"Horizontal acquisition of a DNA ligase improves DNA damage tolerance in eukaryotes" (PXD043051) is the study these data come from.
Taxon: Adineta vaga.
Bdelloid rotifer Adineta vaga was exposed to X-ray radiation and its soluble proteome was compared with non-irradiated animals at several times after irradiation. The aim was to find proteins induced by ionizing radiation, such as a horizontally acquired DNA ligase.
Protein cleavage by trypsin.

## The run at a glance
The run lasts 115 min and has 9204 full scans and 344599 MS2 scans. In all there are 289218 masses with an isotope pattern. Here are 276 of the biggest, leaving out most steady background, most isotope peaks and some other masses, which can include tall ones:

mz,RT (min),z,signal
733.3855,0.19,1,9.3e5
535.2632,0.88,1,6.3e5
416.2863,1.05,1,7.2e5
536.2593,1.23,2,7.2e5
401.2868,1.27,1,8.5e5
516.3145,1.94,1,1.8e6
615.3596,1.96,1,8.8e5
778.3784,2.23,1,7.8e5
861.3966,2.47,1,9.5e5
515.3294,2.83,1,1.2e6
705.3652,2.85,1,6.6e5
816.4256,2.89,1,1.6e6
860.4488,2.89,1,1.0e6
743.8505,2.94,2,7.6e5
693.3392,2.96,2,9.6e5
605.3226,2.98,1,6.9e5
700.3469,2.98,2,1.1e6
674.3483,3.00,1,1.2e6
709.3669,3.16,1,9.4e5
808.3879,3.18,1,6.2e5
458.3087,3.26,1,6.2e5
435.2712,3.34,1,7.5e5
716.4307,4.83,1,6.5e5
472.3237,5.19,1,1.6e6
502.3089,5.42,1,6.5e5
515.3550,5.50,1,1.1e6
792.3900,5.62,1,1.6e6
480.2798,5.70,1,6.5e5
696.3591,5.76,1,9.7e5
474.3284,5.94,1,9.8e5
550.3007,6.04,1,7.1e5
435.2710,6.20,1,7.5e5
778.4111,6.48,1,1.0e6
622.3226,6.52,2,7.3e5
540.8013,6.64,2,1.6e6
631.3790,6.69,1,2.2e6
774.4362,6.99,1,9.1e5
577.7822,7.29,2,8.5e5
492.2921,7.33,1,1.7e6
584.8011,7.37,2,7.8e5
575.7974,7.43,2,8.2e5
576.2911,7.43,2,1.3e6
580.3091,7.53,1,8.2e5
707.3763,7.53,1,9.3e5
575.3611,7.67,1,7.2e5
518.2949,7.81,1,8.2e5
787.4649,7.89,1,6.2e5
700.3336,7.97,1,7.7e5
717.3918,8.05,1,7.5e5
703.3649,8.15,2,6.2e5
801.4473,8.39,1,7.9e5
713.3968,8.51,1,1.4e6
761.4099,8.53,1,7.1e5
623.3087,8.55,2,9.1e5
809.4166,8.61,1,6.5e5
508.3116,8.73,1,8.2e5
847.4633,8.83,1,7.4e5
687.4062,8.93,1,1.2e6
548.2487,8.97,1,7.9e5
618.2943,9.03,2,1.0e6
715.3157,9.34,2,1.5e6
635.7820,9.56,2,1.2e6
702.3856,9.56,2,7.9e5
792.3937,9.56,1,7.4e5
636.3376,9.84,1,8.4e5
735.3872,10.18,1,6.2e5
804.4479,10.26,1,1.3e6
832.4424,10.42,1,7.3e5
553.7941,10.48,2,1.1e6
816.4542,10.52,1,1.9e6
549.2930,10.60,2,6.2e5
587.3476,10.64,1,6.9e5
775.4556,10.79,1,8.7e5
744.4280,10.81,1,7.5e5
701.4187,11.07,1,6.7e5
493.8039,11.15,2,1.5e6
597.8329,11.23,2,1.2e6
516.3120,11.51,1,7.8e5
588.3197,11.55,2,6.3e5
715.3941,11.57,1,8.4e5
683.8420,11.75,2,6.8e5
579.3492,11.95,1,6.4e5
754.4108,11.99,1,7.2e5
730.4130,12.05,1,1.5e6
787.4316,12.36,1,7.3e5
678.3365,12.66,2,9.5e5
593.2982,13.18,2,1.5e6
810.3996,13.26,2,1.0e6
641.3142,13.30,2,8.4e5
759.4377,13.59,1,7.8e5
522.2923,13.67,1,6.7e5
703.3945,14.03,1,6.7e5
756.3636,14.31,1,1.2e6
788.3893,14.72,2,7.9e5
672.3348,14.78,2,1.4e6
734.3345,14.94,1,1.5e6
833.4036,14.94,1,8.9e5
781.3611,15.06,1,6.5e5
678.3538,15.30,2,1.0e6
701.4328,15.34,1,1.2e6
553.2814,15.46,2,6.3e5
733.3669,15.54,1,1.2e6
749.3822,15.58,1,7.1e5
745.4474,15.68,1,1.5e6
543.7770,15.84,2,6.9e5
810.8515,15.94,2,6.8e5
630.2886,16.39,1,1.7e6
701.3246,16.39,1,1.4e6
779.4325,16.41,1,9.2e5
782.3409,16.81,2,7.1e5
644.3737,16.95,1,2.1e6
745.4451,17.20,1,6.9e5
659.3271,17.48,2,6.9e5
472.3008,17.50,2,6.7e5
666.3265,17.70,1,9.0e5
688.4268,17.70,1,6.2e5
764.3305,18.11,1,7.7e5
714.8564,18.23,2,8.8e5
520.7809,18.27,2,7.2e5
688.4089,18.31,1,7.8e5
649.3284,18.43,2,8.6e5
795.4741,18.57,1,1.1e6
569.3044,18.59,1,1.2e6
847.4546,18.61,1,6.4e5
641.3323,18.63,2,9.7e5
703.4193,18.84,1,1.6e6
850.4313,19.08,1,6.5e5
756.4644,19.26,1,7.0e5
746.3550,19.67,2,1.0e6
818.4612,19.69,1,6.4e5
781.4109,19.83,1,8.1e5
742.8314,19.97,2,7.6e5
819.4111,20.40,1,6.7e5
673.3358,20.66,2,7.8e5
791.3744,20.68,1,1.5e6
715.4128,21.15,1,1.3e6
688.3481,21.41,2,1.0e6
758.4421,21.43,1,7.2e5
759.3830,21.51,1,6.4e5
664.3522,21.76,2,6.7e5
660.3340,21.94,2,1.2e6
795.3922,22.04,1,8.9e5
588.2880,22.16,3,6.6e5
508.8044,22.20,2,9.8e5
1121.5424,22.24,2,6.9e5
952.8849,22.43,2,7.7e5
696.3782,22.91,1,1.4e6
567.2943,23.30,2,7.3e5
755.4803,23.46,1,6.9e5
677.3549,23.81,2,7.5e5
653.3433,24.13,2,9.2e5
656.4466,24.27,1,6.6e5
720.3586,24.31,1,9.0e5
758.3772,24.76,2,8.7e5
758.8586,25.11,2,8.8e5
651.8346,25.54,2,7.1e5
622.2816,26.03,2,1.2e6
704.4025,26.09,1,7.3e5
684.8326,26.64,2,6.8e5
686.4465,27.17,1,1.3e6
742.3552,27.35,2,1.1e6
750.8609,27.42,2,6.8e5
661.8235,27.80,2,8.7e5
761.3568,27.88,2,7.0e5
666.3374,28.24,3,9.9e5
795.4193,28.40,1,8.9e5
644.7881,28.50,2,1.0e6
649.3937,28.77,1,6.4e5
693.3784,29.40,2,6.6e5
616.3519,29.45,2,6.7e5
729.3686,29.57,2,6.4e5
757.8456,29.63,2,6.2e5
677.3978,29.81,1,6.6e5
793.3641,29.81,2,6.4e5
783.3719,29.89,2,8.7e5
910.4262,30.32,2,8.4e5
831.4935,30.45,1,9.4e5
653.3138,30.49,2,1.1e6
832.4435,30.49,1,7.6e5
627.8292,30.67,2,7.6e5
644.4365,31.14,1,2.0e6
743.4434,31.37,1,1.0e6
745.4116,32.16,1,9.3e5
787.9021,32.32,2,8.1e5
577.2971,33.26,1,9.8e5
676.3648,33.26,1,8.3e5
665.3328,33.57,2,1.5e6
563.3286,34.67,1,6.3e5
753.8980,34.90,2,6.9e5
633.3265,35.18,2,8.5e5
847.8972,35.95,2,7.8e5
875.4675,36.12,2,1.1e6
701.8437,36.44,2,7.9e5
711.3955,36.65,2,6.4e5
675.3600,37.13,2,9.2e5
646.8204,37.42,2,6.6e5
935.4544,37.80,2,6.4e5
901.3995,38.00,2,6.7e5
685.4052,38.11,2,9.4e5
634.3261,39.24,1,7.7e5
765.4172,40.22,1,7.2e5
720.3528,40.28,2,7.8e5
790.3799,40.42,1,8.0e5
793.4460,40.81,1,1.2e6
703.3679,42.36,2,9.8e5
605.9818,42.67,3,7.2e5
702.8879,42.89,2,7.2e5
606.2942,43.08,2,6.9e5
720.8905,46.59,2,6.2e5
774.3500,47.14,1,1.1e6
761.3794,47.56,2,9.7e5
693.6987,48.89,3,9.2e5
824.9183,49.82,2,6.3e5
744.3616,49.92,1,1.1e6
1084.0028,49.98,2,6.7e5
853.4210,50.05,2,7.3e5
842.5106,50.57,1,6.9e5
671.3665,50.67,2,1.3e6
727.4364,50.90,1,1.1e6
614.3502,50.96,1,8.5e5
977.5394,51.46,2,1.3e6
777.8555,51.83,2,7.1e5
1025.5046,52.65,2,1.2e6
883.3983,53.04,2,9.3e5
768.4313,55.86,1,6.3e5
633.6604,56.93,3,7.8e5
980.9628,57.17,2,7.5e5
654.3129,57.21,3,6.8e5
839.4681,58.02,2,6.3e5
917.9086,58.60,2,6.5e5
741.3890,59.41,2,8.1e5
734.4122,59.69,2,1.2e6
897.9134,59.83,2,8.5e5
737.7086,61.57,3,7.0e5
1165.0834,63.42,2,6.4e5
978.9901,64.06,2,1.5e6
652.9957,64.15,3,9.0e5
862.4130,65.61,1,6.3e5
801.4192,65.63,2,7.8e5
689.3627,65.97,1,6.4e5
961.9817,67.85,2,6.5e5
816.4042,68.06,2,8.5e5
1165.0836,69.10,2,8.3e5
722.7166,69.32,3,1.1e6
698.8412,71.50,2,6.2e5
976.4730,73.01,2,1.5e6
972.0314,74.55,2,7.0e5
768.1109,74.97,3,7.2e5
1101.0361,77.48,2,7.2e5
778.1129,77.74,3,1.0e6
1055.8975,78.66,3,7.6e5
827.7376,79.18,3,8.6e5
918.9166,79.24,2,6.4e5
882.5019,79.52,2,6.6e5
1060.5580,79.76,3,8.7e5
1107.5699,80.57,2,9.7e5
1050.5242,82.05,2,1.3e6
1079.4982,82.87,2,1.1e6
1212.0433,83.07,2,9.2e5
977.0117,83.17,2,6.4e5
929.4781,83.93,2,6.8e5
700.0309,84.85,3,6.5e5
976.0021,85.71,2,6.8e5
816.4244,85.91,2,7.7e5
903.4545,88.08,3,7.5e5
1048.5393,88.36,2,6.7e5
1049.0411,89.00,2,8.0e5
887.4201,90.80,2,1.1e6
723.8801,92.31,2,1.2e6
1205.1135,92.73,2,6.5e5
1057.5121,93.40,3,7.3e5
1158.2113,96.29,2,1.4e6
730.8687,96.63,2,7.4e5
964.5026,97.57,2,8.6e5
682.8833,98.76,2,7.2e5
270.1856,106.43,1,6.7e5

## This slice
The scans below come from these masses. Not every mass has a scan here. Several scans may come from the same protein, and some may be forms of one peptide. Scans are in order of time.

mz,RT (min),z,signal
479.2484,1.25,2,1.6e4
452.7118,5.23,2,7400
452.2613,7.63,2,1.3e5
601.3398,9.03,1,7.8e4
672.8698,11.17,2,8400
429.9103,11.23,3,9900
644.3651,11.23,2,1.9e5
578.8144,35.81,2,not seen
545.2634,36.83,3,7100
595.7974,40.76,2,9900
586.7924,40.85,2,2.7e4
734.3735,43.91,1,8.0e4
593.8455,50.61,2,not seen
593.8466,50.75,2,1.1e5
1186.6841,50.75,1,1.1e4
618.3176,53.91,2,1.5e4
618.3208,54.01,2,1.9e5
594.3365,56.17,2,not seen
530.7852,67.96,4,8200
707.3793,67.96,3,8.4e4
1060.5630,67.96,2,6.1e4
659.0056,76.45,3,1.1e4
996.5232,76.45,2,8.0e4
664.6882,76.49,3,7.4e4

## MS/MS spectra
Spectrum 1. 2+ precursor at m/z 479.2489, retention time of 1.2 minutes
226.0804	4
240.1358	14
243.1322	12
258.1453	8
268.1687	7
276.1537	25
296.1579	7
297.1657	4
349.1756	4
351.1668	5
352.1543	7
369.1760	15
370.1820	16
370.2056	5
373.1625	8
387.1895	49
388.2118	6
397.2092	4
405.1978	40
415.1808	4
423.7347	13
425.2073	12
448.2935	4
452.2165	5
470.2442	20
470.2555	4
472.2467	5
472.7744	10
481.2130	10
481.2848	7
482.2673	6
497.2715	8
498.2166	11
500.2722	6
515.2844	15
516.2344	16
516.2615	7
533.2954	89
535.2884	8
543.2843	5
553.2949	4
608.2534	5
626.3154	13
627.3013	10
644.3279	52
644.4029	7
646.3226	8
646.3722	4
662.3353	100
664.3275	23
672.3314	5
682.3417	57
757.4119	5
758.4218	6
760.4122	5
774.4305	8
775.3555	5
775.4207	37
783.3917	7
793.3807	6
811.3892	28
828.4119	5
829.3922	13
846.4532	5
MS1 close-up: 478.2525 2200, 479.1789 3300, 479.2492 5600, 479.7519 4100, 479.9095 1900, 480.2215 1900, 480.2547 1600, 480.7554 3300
Fragment ions: 276.1537 (y2 +EK), 405.1978 (y3 +E), 533.2954 (y4 +K), 662.3353 (y5 +E), 775.4207 (y6 +L), 388.2118 (y6++), 846.4532 (y7 +A), 423.7347 (y7++), 296.1579 (b3 +(-18.01)-EAL), 425.2073 (b4 +E), 553.2949 (b5 +K), 682.3417 (b6 +E), 811.3892 (b7 +E), 258.1453 (y2-H2O), 387.1895 (y3-H2O), 515.2844 (y4-H2O), 516.2615 (y4-NH3), 644.3279 (y5-H2O), 757.4119 (y6-H2O), 535.2884 (b5-H2O), 664.3275 (b6-H2O), 793.3807 (b7-H2O), 268.1687 (a3), 397.2092 (a4), 783.3917 (a7), 470.2442 (p-H2O++), 243.1322 (internal LE), 500.2722 (internal LEKE)
Sequence: (-18.01)-EALEKEEK
ID confidence: 90%

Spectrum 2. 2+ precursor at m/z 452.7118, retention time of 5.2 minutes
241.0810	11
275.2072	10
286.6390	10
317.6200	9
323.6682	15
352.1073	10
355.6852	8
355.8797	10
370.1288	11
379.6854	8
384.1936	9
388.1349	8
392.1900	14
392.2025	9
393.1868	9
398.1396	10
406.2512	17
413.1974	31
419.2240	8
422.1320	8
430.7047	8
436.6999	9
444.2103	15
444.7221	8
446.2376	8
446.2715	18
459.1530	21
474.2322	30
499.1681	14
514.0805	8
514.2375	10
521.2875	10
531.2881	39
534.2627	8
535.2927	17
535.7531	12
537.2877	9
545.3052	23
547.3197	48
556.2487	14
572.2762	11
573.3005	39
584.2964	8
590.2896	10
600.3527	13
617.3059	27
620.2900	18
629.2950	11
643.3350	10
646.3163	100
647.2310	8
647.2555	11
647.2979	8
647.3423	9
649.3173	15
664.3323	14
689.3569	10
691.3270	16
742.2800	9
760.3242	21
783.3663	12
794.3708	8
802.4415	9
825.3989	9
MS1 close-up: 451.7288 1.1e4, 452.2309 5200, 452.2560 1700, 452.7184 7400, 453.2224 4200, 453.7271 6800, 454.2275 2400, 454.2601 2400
Fragment ions: 275.2072 (y2 +KK), 406.2512 (y3 +M), 535.2927 (y4 +E), 664.3323 (y5 +E), 241.0810 (b2 +(-17.03)-QE), 370.1288 (b3 +E), 499.1681 (b4 +E), 646.3163 (y5-H2O), 647.2979 (y5-NH3), 323.6682 (y5-H2O++), 352.1073 (b3-H2O), 388.1349 (internal EEE)
Sequence: (-17.03)-QEEEMKK
ID confidence: 35%

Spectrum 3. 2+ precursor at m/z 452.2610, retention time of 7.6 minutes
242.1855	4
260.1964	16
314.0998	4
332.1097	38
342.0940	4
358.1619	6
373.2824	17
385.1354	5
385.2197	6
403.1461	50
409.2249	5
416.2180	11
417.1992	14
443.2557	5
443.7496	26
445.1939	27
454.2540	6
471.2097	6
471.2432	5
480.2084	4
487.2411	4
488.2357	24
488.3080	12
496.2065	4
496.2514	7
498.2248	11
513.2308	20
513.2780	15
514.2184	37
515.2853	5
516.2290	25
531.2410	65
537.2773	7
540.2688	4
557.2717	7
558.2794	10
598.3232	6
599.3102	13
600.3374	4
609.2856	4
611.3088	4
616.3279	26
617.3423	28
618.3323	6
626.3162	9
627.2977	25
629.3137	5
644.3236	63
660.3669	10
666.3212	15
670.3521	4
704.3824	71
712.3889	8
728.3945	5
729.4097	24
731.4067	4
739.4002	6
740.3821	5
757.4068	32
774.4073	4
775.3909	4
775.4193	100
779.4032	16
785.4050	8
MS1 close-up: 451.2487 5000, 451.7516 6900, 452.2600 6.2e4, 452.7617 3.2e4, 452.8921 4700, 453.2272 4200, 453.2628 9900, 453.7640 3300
Fragment ions: 260.1964 (y2 +LK), 373.2824 (y3 +I), 488.3080 (y4 +D), 704.3824 (y6 +SE), 775.4193 (y7 +A), 416.2180 (b4), 531.2410 (b5 +D), 644.3236 (b6 +I), 757.4068 (b7 +L), 242.1855 (y2-H2O), 513.2308 (b5-H2O), 514.2184 (b5-NH3), 626.3162 (b6-H2O), 627.2977 (b6-NH3), 739.4002 (b7-H2O), 740.3821 (b7-NH3), 616.3279 (a6), 729.4097 (a7), 443.2557 (p-H2O++), 443.7496 (p-NH3++), 314.0998 (internal SED-H2O), 332.1097 (internal SED), 358.1619 (internal EDI), 403.1461 (internal ASED), 445.1939 (internal SEDI), 471.2432 (internal EDIL)
Sequence: KASEDILK
ID confidence: 98%

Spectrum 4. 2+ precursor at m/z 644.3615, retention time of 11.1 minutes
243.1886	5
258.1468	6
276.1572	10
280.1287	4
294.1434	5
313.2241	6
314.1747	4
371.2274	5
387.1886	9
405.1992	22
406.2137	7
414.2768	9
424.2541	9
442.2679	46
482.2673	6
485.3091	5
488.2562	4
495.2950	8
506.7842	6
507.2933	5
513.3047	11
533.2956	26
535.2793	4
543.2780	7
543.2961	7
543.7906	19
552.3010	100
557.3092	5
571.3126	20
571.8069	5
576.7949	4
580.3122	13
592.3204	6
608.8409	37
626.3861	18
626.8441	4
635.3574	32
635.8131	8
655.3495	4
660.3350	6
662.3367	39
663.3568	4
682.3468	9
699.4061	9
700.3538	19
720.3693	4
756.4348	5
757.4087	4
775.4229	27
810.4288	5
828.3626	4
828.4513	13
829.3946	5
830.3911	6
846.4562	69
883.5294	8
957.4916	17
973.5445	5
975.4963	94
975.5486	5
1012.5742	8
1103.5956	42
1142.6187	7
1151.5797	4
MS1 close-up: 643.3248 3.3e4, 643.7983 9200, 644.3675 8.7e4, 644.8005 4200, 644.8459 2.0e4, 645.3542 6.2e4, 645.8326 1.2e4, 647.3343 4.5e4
Against scan 1, this peptide measures about 330.23 Da heavier. Recurring here: scan 1's y2, y3, y4, y5, y6 and y7. Shifted by that mass: scan 1's b3 to 626.3861 (b6 here), b5 to 883.5294 (b8 here), b6 to 1012.5742 (b9 here).
Fragment ions: 276.1572 (y2 +EK), 405.1992 (y3 +E), 533.2956 (y4 +K), 662.3367 (y5 +E), 775.4229 (y6 +L), 846.4562 (y7 +A), 975.4963 (y8 +E), 488.2562 (y8++), 1103.5956 (y9 +K), 552.3010 (y9++), 608.8409 (y10++ +L), 313.2241 (b3 +ALK), 442.2679 (b4 +E), 513.3047 (b5 +A), 626.3861 (b6 +L), 883.5294 (b8 +EK), 1012.5742 (b9 +E), 506.7842 (b9++), 571.3126 (b10++ +E), 258.1468 (y2-H2O), 387.1886 (y3-H2O), 757.4087 (y6-H2O), 828.4513 (y7-H2O), 957.4916 (y8-H2O), 543.2961 (y9-H2O++), 543.7906 (y9-NH3++), 424.2541 (b4-H2O), 495.2950 (b5-H2O), 485.3091 (a5), 635.3574 (p-H2O++), 314.1747 (internal EAL), 371.2274 (internal LKE)
Sequence: ALKEALEKEEK
ID confidence: 99%

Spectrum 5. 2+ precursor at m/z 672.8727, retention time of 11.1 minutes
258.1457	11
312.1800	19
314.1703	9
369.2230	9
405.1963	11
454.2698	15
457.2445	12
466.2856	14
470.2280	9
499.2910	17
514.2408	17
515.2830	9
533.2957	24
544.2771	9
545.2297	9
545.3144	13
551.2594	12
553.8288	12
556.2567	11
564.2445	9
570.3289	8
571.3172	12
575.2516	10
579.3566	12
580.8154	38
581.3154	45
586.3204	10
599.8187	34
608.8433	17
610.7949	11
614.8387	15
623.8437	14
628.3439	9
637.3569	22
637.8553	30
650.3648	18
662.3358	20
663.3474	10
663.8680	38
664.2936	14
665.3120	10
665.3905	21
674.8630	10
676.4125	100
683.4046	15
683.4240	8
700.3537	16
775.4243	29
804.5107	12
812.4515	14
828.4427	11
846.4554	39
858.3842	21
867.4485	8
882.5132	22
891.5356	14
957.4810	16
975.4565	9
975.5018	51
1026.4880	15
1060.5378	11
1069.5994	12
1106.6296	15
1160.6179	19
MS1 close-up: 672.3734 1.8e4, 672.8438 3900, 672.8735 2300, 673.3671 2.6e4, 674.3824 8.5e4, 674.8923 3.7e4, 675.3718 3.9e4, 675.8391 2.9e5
Compared with scan 4, the neutral mass is about 57.02 Da heavier. Recurring here: scan 4's y3, y4, y5, y6, y7 and y8. Moved by the same mass, divided by the ion's charge: scan 4's b4 to 499.2910, b5 to 570.3289, b6 to 683.4046, b9 to 1069.5994, b10++ to 599.8187.
Fragment ions: 405.1963 (y3 +EEK), 533.2957 (y4 +K), 662.3358 (y5 +E), 775.4243 (y6 +L), 846.4554 (y7 +A), 975.5018 (y8 +E), 1160.6179 (y9 +K(+57.02)), 580.8154 (y9++), 637.3569 (y10++ +L), 499.2910 (b4), 570.3289 (b5 +A), 683.4046 (b6 +L), 812.4515 (b7 +E), 1069.5994 (b9 +KE), 599.8187 (b10++ +E), 258.1457 (y2-H2O), 515.2830 (y4-H2O), 828.4427 (y7-H2O), 957.4810 (y8-H2O), 628.3439 (y10-H2O++), 665.3905 (b6-H2O), 663.8680 (p-H2O++), 314.1703 (internal EAL), 581.3154 (y9++ iso1), 637.8553 (y10++ iso1)
Sequence: ALK(+57.02)EALEKEEK
ID confidence: 90%

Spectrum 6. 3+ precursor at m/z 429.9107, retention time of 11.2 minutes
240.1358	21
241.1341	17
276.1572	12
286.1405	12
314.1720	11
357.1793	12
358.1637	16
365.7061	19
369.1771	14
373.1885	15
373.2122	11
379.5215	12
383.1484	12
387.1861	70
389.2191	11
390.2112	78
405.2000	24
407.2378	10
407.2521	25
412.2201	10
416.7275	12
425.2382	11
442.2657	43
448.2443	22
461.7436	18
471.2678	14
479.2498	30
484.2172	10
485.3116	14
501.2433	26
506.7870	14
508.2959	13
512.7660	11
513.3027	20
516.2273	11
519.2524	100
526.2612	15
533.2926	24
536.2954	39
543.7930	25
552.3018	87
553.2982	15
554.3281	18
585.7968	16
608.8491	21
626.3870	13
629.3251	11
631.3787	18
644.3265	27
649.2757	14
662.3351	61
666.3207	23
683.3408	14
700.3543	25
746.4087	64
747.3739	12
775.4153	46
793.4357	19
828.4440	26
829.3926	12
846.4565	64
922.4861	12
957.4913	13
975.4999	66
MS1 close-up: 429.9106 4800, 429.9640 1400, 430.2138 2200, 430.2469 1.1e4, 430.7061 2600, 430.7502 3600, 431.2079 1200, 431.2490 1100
Same neutral mass as scan 4, in a different charge state and at about the same time. The peaks in common include that scan's y2, y3, y4, y5, y6, y7, y8 and y9++.
Fragment ions: 276.1572 (y2 +EK), 405.2000 (y3 +E), 533.2926 (y4 +K), 662.3351 (y5 +E), 775.4153 (y6 +L), 846.4565 (y7 +A), 975.4999 (y8 +E), 552.3018 (y9++ +K), 442.2657 (b4), 513.3027 (b5 +A), 626.3870 (b6 +L), 506.7870 (b9++ +EKE), 387.1861 (y3-H2O), 644.3265 (y5-H2O), 828.4440 (y7-H2O), 957.4913 (y8-H2O), 479.2498 (y8-H2O++), 543.7930 (y9-NH3++), 425.2382 (b4-NH3), 485.3116 (a5), 314.1720 (internal EAL), 516.2273 (internal EKEE)
Sequence: ALKEALEKEEK
ID confidence: 99%

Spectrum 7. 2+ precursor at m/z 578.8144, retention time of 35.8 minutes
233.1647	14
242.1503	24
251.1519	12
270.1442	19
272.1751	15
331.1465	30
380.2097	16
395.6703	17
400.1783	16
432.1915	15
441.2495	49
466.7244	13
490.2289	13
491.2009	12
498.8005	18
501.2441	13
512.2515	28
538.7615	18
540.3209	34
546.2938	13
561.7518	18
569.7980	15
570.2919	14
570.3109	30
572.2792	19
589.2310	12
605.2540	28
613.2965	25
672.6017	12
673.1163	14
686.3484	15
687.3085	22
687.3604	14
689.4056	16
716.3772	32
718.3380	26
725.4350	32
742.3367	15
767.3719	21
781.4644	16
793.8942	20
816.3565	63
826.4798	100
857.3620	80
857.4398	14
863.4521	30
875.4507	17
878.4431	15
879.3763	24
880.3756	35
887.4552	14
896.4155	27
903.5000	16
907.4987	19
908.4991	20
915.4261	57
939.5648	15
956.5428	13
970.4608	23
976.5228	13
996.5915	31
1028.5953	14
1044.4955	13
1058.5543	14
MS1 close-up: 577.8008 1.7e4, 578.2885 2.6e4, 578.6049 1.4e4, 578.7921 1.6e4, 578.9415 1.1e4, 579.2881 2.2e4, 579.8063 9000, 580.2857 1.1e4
Fragment ions: 441.2495 (y3 +FFK), 540.3209 (y4 +V), 725.4350 (y5 +K(+57.02)), 826.4798 (y6 +T), 939.5648 (y7 +I), 996.5915 (y8 +G), 498.8005 (y8++), 331.1465 (b3 +C(+57.02)GI), 432.1915 (b4 +T), 716.3772 (b6 +K(+57.02)V), 863.4521 (b7 +F), 569.7980 (p-H2O++), 570.2919 (p-NH3++)
Sequence: C(+57.02)GITK(+57.02)VFFK
ID confidence: 90%

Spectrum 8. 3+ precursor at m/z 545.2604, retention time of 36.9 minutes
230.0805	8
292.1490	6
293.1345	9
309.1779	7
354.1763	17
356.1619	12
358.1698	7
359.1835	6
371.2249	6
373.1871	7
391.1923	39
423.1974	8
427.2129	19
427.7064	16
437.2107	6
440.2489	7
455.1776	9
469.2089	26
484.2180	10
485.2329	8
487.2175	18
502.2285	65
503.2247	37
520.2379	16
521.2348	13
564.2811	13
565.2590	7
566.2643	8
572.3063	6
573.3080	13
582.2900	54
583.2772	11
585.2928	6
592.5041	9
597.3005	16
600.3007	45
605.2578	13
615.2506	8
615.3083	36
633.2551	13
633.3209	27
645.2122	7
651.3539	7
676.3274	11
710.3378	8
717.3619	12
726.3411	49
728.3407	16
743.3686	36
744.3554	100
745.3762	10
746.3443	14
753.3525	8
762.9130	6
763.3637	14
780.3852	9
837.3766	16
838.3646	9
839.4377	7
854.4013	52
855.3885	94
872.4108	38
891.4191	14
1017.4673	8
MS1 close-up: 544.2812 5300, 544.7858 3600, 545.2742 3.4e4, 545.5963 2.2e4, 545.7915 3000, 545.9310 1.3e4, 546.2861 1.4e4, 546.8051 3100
Fragment ions: none made
Sequence: none found

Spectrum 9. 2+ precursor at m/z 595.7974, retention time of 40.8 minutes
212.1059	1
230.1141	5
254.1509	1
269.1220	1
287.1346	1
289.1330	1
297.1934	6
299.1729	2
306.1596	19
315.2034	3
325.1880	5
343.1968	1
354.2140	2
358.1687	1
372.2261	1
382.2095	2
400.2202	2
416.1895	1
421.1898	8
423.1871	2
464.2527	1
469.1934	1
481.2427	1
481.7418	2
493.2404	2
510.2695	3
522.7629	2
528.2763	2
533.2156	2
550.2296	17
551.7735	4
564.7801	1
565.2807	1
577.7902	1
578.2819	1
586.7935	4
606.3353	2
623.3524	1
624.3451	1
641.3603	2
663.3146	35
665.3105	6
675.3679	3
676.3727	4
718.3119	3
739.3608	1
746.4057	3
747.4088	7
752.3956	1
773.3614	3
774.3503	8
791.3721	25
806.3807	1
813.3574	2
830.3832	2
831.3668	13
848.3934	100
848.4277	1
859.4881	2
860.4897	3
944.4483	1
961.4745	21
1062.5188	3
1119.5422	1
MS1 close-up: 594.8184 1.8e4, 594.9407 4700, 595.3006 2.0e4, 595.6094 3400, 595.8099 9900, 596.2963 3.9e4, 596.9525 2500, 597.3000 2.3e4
Fragment ions: 306.1596 (y2 +MR), 421.1898 (y3 +D), 550.2296 (y4 +E), 663.3146 (y5 +L), 791.3721 (y6 +Q), 848.3934 (y7 +G), 961.4745 (y8 +L), 481.2427 (y8++), 1062.5188 (y9 +T), 1119.5422 (y10 +G), 230.1141 (b3 +AGT), 343.1968 (b4 +L), 400.2202 (b5 +G), 528.2763 (b6 +Q), 641.3603 (b7 +L), 289.1330 (y2-NH3), 773.3614 (y6-H2O), 774.3503 (y6-NH3), 830.3832 (y7-H2O), 831.3668 (y7-NH3), 416.1895 (y7-NH3++), 944.4483 (y8-NH3), 522.7629 (y9-H2O++), 212.1059 (b3-H2O), 325.1880 (b4-H2O), 382.2095 (b5-H2O), 510.2695 (b6-H2O), 623.3524 (b7-H2O), 624.3451 (b7-NH3), 752.3956 (b8-H2O), 315.2034 (a4), 372.2261 (a5), 586.7935 (p-H2O++), 299.1729 (internal LGQ), 481.7418 (y8++ iso1)
Sequence: AGTLGQLEDMR
ID confidence: 99%

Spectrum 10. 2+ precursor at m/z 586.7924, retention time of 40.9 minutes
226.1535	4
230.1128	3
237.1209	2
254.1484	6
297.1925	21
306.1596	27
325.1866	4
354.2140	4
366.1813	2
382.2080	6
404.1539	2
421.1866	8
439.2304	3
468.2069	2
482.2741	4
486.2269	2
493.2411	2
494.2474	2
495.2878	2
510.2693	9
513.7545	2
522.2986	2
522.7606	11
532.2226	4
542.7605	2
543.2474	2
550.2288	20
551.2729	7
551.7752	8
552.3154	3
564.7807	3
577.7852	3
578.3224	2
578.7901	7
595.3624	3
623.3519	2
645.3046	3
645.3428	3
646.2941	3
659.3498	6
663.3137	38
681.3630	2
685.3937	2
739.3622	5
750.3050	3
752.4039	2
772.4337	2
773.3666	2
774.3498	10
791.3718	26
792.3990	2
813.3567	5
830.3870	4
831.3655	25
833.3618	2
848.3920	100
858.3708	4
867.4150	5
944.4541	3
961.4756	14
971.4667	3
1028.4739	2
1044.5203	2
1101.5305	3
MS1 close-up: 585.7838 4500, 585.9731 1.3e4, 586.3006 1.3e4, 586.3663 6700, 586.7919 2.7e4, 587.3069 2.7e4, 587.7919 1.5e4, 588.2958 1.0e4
Against scan 9, this peptide measures about 18.01 Da lighter. Shared peaks include that scan's y2, y3, y4, y5, y6, y7 and y8. Moved by the same mass: scan 9's b4 to 325.1866, b5 to 382.2080, b6 to 510.2693, b7 to 623.3519, y9 to 1044.5203.
Fragment ions: 306.1596 (y2 +MR), 421.1866 (y3 +D), 550.2288 (y4 +E), 663.3137 (y5 +L), 791.3718 (y6 +Q), 848.3920 (y7 +G), 961.4756 (y8 +L), 1044.5203 (y9 +T(-18.01)), 522.7606 (y9++), 1101.5305 (y10 +G), 551.2729 (y10++), 325.1866 (b4), 382.2080 (b5 +G), 510.2693 (b6 +Q), 623.3519 (b7 +L), 867.4150 (b9 +ED), 532.2226 (y4-H2O), 645.3046 (y5-H2O), 773.3666 (y6-H2O), 774.3498 (y6-NH3), 830.3870 (y7-H2O), 831.3655 (y7-NH3), 944.4541 (y8-NH3), 513.7545 (y9-H2O++), 542.7605 (y10-NH3++), 493.2411 (b6-NH3), 297.1925 (a4), 354.2140 (a5), 482.2741 (a6), 577.7852 (p-H2O++), 254.1484 (internal GT(-18.01)L), 551.7752 (y10++ iso1)
Sequence: AGT(-18.01)LGQLEDMR
ID confidence: 90%

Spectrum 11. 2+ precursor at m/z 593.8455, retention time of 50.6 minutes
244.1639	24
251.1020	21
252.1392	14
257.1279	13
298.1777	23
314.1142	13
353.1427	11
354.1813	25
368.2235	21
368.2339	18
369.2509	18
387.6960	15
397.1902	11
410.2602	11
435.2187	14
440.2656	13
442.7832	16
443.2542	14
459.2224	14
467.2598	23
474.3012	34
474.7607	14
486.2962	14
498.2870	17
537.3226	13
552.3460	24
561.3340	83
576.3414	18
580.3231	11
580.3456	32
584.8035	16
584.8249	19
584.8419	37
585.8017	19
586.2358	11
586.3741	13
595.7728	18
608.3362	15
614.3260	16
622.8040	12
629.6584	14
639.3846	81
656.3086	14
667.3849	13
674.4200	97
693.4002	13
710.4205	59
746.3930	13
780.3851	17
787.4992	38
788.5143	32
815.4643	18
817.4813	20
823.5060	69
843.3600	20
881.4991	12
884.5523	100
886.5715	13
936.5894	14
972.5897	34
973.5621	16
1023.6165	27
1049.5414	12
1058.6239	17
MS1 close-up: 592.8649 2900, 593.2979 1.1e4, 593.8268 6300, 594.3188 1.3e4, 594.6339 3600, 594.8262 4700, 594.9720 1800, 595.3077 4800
Fragment ions: 244.1639 (y2 +PK), 639.3846 (y6), 710.4205 (y7 +A), 823.5060 (y8 +L), 936.5894 (y9 +I), 1023.6165 (y10 +S), 251.1020 (b2 +YS), 693.4002 (y7-NH3), 584.8419 (p-H2O++)
Sequence: YSILAPNAIPK
ID confidence: 99%

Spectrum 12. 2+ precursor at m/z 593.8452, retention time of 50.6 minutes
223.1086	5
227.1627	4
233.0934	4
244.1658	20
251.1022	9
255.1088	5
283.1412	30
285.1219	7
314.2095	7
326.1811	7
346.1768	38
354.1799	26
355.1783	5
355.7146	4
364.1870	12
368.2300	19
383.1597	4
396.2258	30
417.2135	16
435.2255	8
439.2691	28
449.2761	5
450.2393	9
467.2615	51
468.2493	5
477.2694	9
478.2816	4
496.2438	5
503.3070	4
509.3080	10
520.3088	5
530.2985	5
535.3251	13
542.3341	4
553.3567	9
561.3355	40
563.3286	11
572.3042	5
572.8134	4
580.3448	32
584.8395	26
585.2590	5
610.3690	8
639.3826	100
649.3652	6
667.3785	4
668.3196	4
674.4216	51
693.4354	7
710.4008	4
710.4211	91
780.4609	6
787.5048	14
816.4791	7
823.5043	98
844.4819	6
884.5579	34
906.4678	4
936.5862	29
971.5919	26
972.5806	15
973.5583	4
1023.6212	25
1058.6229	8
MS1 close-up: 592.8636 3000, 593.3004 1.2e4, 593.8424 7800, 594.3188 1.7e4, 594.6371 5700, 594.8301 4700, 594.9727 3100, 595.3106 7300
Same precursor as scan 11 and at about the same time. Shared peaks include scan 11's b2, y2, y6, y7, y8, y9 and y10.
Fragment ions: 244.1658 (y2 +PK), 542.3341 (y5 +NAI), 639.3826 (y6 +P), 710.4211 (y7 +A), 355.7146 (y7++), 823.5043 (y8 +L), 936.5862 (y9 +I), 1023.6212 (y10 +S), 251.1022 (b2 +YS), 364.1870 (b3 +I), 477.2694 (b4 +L), 503.3070 (y10-H2O++), 233.0934 (b2-H2O), 346.1768 (b3-H2O), 530.2985 (b5-H2O), 223.1086 (a2), 449.2761 (a4), 584.8395 (p-H2O++), 283.1412 (internal APN), 314.2095 (internal SIL), 354.1799 (internal APNA), 396.2258 (internal LAPN)
Sequence: YSILAPNAIPK
ID confidence: 99%

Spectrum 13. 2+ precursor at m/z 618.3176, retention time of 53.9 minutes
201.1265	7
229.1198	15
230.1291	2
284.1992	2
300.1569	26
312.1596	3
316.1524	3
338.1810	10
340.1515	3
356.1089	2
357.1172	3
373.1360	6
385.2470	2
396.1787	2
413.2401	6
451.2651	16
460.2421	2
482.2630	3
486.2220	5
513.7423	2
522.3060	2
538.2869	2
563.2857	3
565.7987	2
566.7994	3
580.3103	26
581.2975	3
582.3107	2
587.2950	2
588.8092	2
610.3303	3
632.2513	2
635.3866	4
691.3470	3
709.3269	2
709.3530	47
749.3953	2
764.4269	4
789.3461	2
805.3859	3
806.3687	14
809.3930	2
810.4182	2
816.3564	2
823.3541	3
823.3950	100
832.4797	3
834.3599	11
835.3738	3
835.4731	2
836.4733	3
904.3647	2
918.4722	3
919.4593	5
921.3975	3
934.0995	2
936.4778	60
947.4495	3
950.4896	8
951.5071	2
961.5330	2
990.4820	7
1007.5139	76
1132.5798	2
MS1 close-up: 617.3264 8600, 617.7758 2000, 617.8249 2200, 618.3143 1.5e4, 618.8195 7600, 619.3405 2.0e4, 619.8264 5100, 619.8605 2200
Fragment ions: 338.1810 (y2 +YR), 451.2651 (y3 +L), 580.3103 (y4 +E), 709.3530 (y5 +E), 823.3950 (y6 +N), 936.4778 (y7 +L), 1007.5139 (y8 +A), 229.1198 (b2 +DI), 300.1569 (b3 +A), 413.2401 (b4 +L), 563.2857 (y4-NH3), 691.3470 (y5-H2O), 805.3859 (y6-H2O), 806.3687 (y6-NH3), 918.4722 (y7-H2O), 919.4593 (y7-NH3), 990.4820 (y8-NH3), 201.1265 (a2), 385.2470 (a4), 373.1360 (internal NEE), 486.2220 (internal LNEE)
Sequence: DIALNEELYR
ID confidence: 99%

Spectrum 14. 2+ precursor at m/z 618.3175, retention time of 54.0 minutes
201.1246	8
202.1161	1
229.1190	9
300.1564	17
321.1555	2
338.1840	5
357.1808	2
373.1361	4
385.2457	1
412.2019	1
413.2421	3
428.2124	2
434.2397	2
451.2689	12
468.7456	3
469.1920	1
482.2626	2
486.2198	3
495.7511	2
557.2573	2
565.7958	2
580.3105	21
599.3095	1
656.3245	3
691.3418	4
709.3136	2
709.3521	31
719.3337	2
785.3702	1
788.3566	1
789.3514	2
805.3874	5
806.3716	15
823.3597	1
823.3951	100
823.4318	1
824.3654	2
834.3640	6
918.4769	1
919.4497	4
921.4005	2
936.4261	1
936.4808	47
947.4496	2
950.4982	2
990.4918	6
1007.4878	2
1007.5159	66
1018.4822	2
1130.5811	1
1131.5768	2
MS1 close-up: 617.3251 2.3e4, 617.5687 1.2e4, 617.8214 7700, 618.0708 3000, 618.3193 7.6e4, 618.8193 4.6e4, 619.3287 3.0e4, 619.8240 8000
Same precursor as scan 13 and at about the same time. The peaks in common include scan 13's b4, y2, y3, y4, y5, y6, y7 and y8.
Fragment ions: 338.1840 (y2 +YR), 451.2689 (y3 +L), 580.3105 (y4 +E), 709.3521 (y5 +E), 823.3951 (y6 +N), 412.2019 (y6++), 936.4808 (y7 +L), 468.7456 (y7++), 1007.5159 (y8 +A), 229.1190 (b2 +DI), 300.1564 (b3 +A), 413.2421 (b4 +L), 656.3245 (b6 +NE), 785.3702 (b7 +E), 321.1555 (y2-NH3), 434.2397 (y3-NH3), 691.3418 (y5-H2O), 805.3874 (y6-H2O), 806.3716 (y6-NH3), 918.4769 (y7-H2O), 919.4497 (y7-NH3), 990.4918 (y8-NH3), 495.7511 (y8-NH3++), 201.1246 (a2), 385.2457 (a4), 357.1808 (internal LNE), 373.1361 (internal NEE), 428.2124 (internal ALNE), 486.2198 (internal LNEE)
Sequence: DIALNEELYR
ID confidence: 99%

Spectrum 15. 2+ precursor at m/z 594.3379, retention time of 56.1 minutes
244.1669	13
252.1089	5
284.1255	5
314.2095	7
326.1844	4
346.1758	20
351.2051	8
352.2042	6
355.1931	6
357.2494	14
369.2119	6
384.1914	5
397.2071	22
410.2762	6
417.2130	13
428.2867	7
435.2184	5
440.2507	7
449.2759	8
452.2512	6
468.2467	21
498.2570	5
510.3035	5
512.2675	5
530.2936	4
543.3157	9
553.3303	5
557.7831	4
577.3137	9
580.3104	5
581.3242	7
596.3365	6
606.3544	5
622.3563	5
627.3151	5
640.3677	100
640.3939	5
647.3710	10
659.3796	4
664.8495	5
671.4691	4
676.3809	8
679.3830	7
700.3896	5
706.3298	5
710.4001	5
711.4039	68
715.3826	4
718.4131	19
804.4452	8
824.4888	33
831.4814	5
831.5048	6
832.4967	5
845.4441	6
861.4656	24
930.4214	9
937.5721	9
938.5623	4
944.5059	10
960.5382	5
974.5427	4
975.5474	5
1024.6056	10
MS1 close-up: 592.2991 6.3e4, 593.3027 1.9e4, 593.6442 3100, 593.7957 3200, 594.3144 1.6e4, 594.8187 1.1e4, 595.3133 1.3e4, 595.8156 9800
Compared with scan 11, the neutral mass is about 0.98 Da heavier. Shared peaks include that scan's y2. Moved by the same mass: that scan's y6 to 640.3677, y7 to 711.4039, y8 to 824.4888, y9 to 937.5721, y10 to 1024.6056.
Fragment ions: 244.1669 (y2 +PK), 357.2494 (y3 +I), 428.2867 (y4 +A), 543.3157 (y5 +N(+0.98)), 640.3677 (y6 +P), 711.4039 (y7 +A), 824.4888 (y8 +L), 937.5721 (y9 +I), 1024.6056 (y10 +S), 944.5059 (b9), 410.2762 (y4-H2O), 346.1758 (b3-H2O), 530.2936 (b5-H2O), 284.1255 (internal APN(+0.98)), 314.2095 (internal SIL), 397.2071 (internal LAPN(+0.98))
Sequence: YSILAPN(+0.98)AIPK
ID confidence: 99%

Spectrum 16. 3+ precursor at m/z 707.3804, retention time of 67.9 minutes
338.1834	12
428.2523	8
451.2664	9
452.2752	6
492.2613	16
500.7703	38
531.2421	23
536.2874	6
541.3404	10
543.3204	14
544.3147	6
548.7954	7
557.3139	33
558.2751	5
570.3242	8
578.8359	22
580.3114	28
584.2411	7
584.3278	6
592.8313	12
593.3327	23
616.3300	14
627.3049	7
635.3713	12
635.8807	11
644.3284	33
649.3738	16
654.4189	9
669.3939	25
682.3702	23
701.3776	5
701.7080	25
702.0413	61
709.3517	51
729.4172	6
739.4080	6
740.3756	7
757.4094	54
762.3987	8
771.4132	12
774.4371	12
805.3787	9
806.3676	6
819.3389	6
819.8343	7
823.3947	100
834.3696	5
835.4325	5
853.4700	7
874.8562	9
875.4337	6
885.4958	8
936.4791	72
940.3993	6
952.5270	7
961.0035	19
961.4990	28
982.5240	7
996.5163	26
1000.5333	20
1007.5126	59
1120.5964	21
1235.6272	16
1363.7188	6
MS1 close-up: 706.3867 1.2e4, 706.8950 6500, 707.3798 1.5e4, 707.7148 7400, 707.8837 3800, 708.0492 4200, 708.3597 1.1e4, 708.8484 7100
Against scan 13, this peptide measures about 884.50 Da heavier. The peaks in common include that scan's y2, y3, y4, y5, y6, y7 and y8.
Fragment ions: 338.1834 (y2 +YR), 451.2664 (y3 +L), 580.3114 (y4 +E), 709.3517 (y5 +E), 823.3947 (y6 +N), 936.4791 (y7 +L), 1007.5126 (y8 +A), 1120.5964 (y9 +I), 1235.6272 (y10 +D), 1363.7188 (y11 +K), 682.3702 (y11++), 961.0035 (y16++), 996.5163 (y17++ +A), 531.2421 (b5), 644.3284 (b6 +I), 757.4094 (b7 +L), 885.4958 (b8 +K), 1000.5333 (b9 +D), 500.7703 (b9++), 557.3139 (b10++ +I), 592.8313 (b11++ +A), 649.3738 (b12++ +L), 835.4325 (b15++ +NEE), 805.3787 (y6-H2O), 806.3676 (y6-NH3), 627.3049 (b6-NH3), 739.4080 (b7-H2O), 740.3756 (b7-NH3), 982.5240 (b9-H2O), 492.2613 (b9-NH3++), 548.7954 (b10-NH3++), 762.3987 (b14-NH3++), 616.3300 (a6), 729.4172 (a7), 701.3776 (p-H2O+++), 701.7080 (p-NH3+++), 428.2523 (internal KDIA), 702.0413 (p-NH3+++ iso1), 961.4990 (y16++ iso1)
Sequence: KASEDILKDIALNEELYR
ID confidence: 99%

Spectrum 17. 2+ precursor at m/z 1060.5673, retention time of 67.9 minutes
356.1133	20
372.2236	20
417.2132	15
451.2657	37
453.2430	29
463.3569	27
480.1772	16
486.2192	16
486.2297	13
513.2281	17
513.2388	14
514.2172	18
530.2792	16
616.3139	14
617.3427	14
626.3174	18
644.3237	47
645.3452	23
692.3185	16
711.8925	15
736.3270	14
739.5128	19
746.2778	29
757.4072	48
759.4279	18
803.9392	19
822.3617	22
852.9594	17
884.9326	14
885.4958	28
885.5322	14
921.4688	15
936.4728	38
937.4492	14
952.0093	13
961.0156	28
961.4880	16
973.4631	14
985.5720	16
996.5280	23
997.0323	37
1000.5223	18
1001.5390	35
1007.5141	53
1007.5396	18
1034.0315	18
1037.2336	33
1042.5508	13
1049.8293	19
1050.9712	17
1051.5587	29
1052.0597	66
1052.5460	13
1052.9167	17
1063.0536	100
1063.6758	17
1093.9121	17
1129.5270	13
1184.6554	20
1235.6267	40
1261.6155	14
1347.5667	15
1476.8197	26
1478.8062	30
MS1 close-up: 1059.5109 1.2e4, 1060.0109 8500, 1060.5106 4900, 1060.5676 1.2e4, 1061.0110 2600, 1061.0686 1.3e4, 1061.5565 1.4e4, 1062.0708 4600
The same neutral mass as scan 16, in a different charge state and at about the same time. Shared peaks include scan 16's b8, b9, y3, y7, y8, y10, y16++ and y17++.
Fragment ions: 451.2657 (y3 +LYR), 936.4728 (y7), 1007.5141 (y8 +A), 1235.6267 (y10 +DI), 1476.8197 (y12 +LK), 852.9594 (y14++ +DI), 961.0156 (y16++ +SE), 996.5280 (y17++ +A), 644.3237 (b6), 757.4072 (b7 +L), 885.4958 (b8 +K), 1000.5223 (b9 +D), 1184.6554 (b11 +IA), 692.3185 (y5-NH3), 952.0093 (y16-H2O++), 513.2281 (b5-H2O), 514.2172 (b5-NH3), 626.3174 (b6-H2O), 1051.5587 (p-H2O++), 1052.0597 (p-NH3++), 486.2192 (internal LNEE), 997.0323 (y17++ iso1)
Sequence: KASEDILKDIALNEELYR
ID confidence: 99%

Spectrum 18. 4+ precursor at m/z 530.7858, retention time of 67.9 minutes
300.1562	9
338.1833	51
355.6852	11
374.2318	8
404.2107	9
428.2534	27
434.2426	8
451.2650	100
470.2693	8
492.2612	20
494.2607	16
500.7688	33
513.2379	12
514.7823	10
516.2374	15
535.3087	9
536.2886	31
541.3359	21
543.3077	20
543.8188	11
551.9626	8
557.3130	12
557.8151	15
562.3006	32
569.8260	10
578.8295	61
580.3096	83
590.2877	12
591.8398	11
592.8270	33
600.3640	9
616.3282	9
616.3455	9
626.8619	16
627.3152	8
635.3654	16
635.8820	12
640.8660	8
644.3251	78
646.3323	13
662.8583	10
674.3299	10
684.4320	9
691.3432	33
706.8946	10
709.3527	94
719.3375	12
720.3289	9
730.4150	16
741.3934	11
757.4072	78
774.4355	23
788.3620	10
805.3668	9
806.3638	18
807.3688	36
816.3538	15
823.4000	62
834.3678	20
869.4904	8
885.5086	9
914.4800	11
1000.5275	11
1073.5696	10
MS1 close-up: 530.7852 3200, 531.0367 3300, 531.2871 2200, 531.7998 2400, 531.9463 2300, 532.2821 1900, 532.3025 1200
Same neutral mass as scan 16, at another charge and at about the same time. Recurring here: that scan's b9++, b10++, b11++, y2, y3, y4, y5 and y6.
Fragment ions: 338.1833 (y2 +YR), 451.2650 (y3 +L), 580.3096 (y4 +E), 709.3527 (y5 +E), 823.4000 (y6 +N), 644.3251 (b6), 757.4072 (b7 +L), 885.5086 (b8 +K), 1000.5275 (b9 +D), 500.7688 (b9++), 557.3130 (b10++ +I), 592.8270 (b11++ +A), 434.2426 (y3-NH3), 562.3006 (y4-H2O), 691.3432 (y5-H2O), 806.3638 (y6-NH3), 513.2379 (b5-H2O), 492.2612 (b9-NH3++), 640.8660 (b12-NH3++), 616.3282 (a6), 300.1562 (internal DIA), 428.2534 (internal KDIA), 557.8151 (b10++ iso1)
Sequence: KASEDILKDIALNEELYR
ID confidence: 99%

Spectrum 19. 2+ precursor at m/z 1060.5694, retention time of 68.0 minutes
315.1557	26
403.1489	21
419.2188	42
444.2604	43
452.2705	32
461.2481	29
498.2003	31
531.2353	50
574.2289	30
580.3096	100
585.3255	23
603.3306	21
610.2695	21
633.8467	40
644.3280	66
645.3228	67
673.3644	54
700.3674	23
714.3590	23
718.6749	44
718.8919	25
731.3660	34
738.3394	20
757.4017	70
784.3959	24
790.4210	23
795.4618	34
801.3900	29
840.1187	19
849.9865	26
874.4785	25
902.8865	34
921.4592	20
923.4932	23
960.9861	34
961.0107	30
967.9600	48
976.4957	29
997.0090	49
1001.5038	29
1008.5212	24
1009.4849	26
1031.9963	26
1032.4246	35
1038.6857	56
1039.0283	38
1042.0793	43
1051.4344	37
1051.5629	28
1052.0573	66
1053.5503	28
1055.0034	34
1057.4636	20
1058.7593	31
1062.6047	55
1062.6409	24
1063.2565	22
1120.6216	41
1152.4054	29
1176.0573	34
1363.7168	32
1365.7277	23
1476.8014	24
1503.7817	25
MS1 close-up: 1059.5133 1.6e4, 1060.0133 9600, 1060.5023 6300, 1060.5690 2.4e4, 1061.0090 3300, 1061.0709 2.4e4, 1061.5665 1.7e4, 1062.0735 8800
The same precursor as scan 17 and at about the same time. Shared peaks include scan 17's b6, b7, y12 and y16++.
Fragment ions: 580.3096 (y4), 1120.6216 (y9), 1363.7168 (y11 +KD), 1476.8014 (y12 +L), 795.4618 (y13++ +I), 961.0107 (y16++ +SED), 531.2353 (b5), 644.3280 (b6 +I), 757.4017 (b7 +L), 673.3644 (y11-H2O++), 1051.5629 (p-H2O++), 1052.0573 (p-NH3++), 403.1489 (internal ASED)
Sequence: KASEDILKDIALNEELYR
ID confidence: 90%

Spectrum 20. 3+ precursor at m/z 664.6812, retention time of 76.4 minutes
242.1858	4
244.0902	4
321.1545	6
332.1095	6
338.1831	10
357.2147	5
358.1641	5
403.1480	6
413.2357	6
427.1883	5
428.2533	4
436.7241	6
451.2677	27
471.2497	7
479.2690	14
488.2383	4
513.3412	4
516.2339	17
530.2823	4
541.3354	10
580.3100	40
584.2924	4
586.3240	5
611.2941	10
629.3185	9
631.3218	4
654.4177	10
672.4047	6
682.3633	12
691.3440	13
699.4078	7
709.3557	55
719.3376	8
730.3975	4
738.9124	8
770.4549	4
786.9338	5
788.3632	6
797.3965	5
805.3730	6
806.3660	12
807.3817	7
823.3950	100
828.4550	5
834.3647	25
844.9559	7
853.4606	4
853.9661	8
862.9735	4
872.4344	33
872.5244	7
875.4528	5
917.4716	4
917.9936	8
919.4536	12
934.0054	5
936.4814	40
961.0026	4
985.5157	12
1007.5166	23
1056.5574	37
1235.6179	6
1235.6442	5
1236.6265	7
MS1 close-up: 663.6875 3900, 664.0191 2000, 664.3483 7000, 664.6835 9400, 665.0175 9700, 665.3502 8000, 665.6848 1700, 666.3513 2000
Compared with scan 18, the neutral mass is about 128.09 Da lighter. Recurring here: scan 18's y2, y3, y4, y5 and y6. Shifted by that mass, divided by the ion's charge: scan 18's b6 to 516.2339 (b5 here), b7 to 629.3185 (b6 here), b9 to 872.4344 (b8 here), b9++ to 436.7241 (b8++ here).
Fragment ions: 338.1831 (y2 +YR), 451.2677 (y3 +L), 580.3100 (y4 +E), 709.3557 (y5 +E), 823.3950 (y6 +N), 936.4814 (y7 +L), 1007.5166 (y8 +A), 1235.6179 (y10 +DI), 682.3633 (y11++ +K), 738.9124 (y12++ +L), 917.4716 (y15++ +EDI), 961.0026 (y16++ +S), 403.1480 (b4), 516.2339 (b5 +I), 629.3185 (b6 +L), 872.4344 (b8 +KD), 436.7241 (b8++), 985.5157 (b9 +I), 1056.5574 (b10 +A), 321.1545 (y2-NH3), 691.3440 (y5-H2O), 805.3730 (y6-H2O), 806.3660 (y6-NH3), 919.4536 (y7-NH3), 730.3975 (y12-NH3++), 786.9338 (y13-NH3++), 611.2941 (b6-H2O), 488.2383 (a5), 242.1858 (internal LK), 332.1095 (internal SED), 357.2147 (internal LKD), 358.1641 (internal EDI), 428.2533 (internal KDIA), 471.2497 (internal EDIL), 1236.6265 (y10 iso1)
Sequence: ASEDILKDIALNEELYR
ID confidence: 99%

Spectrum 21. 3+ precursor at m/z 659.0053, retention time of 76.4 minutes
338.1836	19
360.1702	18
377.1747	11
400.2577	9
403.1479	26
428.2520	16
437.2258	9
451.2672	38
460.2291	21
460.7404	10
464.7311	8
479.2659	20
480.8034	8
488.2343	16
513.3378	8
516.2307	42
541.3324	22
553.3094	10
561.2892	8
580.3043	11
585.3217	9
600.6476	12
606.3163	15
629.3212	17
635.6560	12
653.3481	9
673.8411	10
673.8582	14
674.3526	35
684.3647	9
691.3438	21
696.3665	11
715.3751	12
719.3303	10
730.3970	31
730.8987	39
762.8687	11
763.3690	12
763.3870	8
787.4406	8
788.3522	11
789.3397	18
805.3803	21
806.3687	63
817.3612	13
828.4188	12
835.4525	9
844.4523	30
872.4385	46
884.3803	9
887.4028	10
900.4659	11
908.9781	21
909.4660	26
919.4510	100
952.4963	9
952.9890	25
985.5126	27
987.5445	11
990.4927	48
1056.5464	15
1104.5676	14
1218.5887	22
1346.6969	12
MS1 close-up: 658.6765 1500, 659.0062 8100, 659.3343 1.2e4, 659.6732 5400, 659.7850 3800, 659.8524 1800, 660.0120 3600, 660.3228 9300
Compared with scan 20, the neutral mass is about 17.03 Da lighter. Recurring here: that scan's b5, b6, b8, b9, b10, y2, y3 and y4. Shifted by that mass, divided by the ion's charge: that scan's y6 to 806.3687, y7 to 919.4510, y8 to 990.4927, y10 to 1218.5887, y11++ to 673.8582.
Fragment ions: 338.1836 (y2 +YR), 451.2672 (y3 +L), 580.3043 (y4 +E), 806.3687 (y6 +N(-17.03)E), 919.4510 (y7 +L), 460.2291 (y7++), 990.4927 (y8 +A), 1218.5887 (y10 +DI), 1346.6969 (y11 +K), 673.8582 (y11++), 730.3970 (y12++ +L), 844.4523 (y14++ +DI), 908.9781 (y15++ +E), 606.3163 (y15+++), 952.4963 (y16++ +S), 403.1479 (b4), 516.2307 (b5 +I), 629.3212 (b6 +L), 872.4385 (b8 +KD), 985.5126 (b9 +I), 1056.5464 (b10 +A), 585.3217 (b11++ +L), 762.8687 (b14++ +N(-17.03)EE), 691.3438 (y5-H2O), 788.3522 (y6-H2O), 789.3397 (y6-NH3), 835.4525 (y14-H2O++), 900.4659 (y15-NH3++), 488.2343 (a5), 428.2520 (internal KDIA), 730.8987 (y12++ iso1), 763.3690 (b14++ iso1)
Sequence: ASEDILKDIALN(-17.03)EELYR
ID confidence: 75%

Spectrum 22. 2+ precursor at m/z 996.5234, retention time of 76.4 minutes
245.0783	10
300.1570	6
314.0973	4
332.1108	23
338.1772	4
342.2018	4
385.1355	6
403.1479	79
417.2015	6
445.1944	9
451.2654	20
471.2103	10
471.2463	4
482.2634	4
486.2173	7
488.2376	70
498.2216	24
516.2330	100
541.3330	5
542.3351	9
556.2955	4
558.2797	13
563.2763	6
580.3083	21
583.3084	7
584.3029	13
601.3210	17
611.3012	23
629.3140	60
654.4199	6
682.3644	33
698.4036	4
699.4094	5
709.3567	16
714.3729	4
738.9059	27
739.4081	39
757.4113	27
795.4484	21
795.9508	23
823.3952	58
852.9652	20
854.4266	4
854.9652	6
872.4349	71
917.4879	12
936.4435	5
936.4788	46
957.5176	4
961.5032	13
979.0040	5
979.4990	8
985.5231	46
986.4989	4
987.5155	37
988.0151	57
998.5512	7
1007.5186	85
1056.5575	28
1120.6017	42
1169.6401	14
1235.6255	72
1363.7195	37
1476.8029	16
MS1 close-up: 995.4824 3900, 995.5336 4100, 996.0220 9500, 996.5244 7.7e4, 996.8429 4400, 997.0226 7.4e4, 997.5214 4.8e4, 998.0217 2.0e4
The same neutral mass as scan 20, at another charge and at about the same time. Recurring here: scan 20's y5, y6, y7, y8, y10, y11++, y12++ and y15++.
Fragment ions: 451.2654 (y3 +LYR), 580.3083 (y4 +E), 709.3567 (y5 +E), 823.3952 (y6 +N), 936.4788 (y7 +L), 1007.5186 (y8 +A), 1120.6017 (y9 +I), 1235.6255 (y10 +D), 1363.7195 (y11 +K), 682.3644 (y11++), 1476.8029 (y12 +L), 738.9059 (y12++), 795.4484 (y13++ +I), 852.9652 (y14++ +D), 917.4879 (y15++ +E), 403.1479 (b4), 516.2330 (b5 +I), 629.3140 (b6 +L), 757.4113 (b7 +K), 872.4349 (b8 +D), 985.5231 (b9 +I), 1056.5575 (b10 +A), 1169.6401 (b11 +L), 563.2763 (y4-NH3), 385.1355 (b4-H2O), 498.2216 (b5-H2O), 611.3012 (b6-H2O), 854.4266 (b8-H2O), 488.2376 (a5), 601.3210 (a6), 987.5155 (p-H2O++), 988.0151 (p-NH3++), 245.0783 (internal ED), 300.1570 (internal DIA), 314.0973 (internal SED-H2O), 332.1108 (internal SED), 342.2018 (internal DIL), 445.1944 (internal SEDI), 471.2463 (internal EDIL), 486.2173 (internal LNEE), 739.4081 (y12++ iso1), 795.9508 (y13++ iso1)
Sequence: ASEDILKDIALNEELYR
ID confidence: 99%

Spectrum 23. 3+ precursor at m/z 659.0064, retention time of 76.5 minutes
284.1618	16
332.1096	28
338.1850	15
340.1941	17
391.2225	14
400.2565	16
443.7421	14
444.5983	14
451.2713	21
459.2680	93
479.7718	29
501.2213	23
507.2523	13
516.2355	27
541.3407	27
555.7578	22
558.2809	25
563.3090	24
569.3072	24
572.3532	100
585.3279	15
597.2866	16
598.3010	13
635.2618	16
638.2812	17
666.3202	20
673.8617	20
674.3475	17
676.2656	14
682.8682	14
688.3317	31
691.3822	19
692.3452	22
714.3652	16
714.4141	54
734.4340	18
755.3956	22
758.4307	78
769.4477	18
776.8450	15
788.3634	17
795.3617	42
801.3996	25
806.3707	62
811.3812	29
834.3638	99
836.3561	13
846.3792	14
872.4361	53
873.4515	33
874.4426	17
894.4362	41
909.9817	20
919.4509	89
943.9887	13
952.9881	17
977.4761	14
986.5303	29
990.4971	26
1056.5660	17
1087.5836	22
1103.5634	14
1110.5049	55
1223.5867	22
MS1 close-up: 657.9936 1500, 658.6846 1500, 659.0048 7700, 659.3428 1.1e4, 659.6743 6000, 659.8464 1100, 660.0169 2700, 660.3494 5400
Against scan 20, the neutral mass is about 17.02 Da lighter. Recurring here: scan 20's b5, b8, b10, y2 and y3. Shifted by that mass, divided by the ion's charge: scan 20's y6 to 806.3707, y7 to 919.4509, y8 to 990.4971, y11++ to 673.8617.
Fragment ions: 338.1850 (y2 +YR), 451.2713 (y3 +L), 806.3707 (y6 +N(-17.03)EE), 919.4509 (y7 +L), 990.4971 (y8 +A), 1103.5634 (y9 +I), 673.8617 (y11++ +KD), 563.3090 (y14+++ +DIL), 516.2355 (b5), 872.4361 (b8 +LKD), 1056.5660 (b10 +IA), 585.3279 (b11++ +L), 788.3634 (y6-H2O), 943.9887 (y16-NH3++), 332.1096 (internal SED)
Sequence: ASEDILKDIALN(-17.03)EELYR
ID confidence: 70%

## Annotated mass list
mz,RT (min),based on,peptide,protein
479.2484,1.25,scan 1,(-18.01)-EALEKEEK,Myosin heavy chain (A0A814KYG7)
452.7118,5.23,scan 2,(-17.03)-QEEEMKK (only a guess),"Myosin heavy chain (A0A814KYG7), if the peptide is right"
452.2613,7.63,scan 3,KASEDILK,Myosin heavy chain (A0A814KYG7)
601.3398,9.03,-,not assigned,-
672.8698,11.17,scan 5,ALK(+57.02)EALEKEEK,Myosin heavy chain (A0A814KYG7)
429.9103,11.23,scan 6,ALKEALEKEEK,Myosin heavy chain (A0A814KYG7)
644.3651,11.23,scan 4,ALKEALEKEEK,Myosin heavy chain (A0A814KYG7)
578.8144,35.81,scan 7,C(+57.02)GITK(+57.02)VFFK,Myosin heavy chain (A0A814KYG7)
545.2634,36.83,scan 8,not assigned,-
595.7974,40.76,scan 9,AGTLGQLEDMR,Myosin heavy chain (A0A814KYG7)
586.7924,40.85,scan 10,AGT(-18.01)LGQLEDMR,Myosin heavy chain (A0A814KYG7)
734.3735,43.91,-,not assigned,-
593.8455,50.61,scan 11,YSILAPNAIPK,Myosin heavy chain (A0A814KYG7)
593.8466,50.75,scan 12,YSILAPNAIPK,Myosin heavy chain (A0A814KYG7)
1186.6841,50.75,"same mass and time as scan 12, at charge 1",YSILAPNAIPK,Myosin heavy chain (A0A814KYG7)
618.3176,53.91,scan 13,DIALNEELYR,Myosin heavy chain (A0A814KYG7)
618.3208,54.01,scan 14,DIALNEELYR,Myosin heavy chain (A0A814KYG7)
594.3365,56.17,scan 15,YSILAPN(+0.98)AIPK,Myosin heavy chain (A0A814KYG7)
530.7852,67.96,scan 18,KASEDILKDIALNEELYR,Myosin heavy chain (A0A814KYG7)
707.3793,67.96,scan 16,KASEDILKDIALNEELYR,Myosin heavy chain (A0A814KYG7)
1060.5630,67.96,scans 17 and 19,KASEDILKDIALNEELYR,Myosin heavy chain (A0A814KYG7)
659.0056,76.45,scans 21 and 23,ASEDILKDIALN(-17.03)EELYR (uncertain),"Myosin heavy chain (A0A814KYG7), if the peptide is right"
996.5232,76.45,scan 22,ASEDILKDIALNEELYR,Myosin heavy chain (A0A814KYG7)
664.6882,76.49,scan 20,ASEDILKDIALNEELYR,Myosin heavy chain (A0A814KYG7)

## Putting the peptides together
- Scans 1, 3, 4, 5, 6, 7, 9, 10, 11, 12, 13, 14, 15, 16, 17, 18, 19, 20 and 22: 9 peptides of Myosin heavy chain (EDS130_LOCUS17796, A0A814KYG7, Adineta ricciae). These scans cover residues 729-739, 746-783 and 864-874 of its 2309 residues. Scans 2, 21 and 23 may belong here too.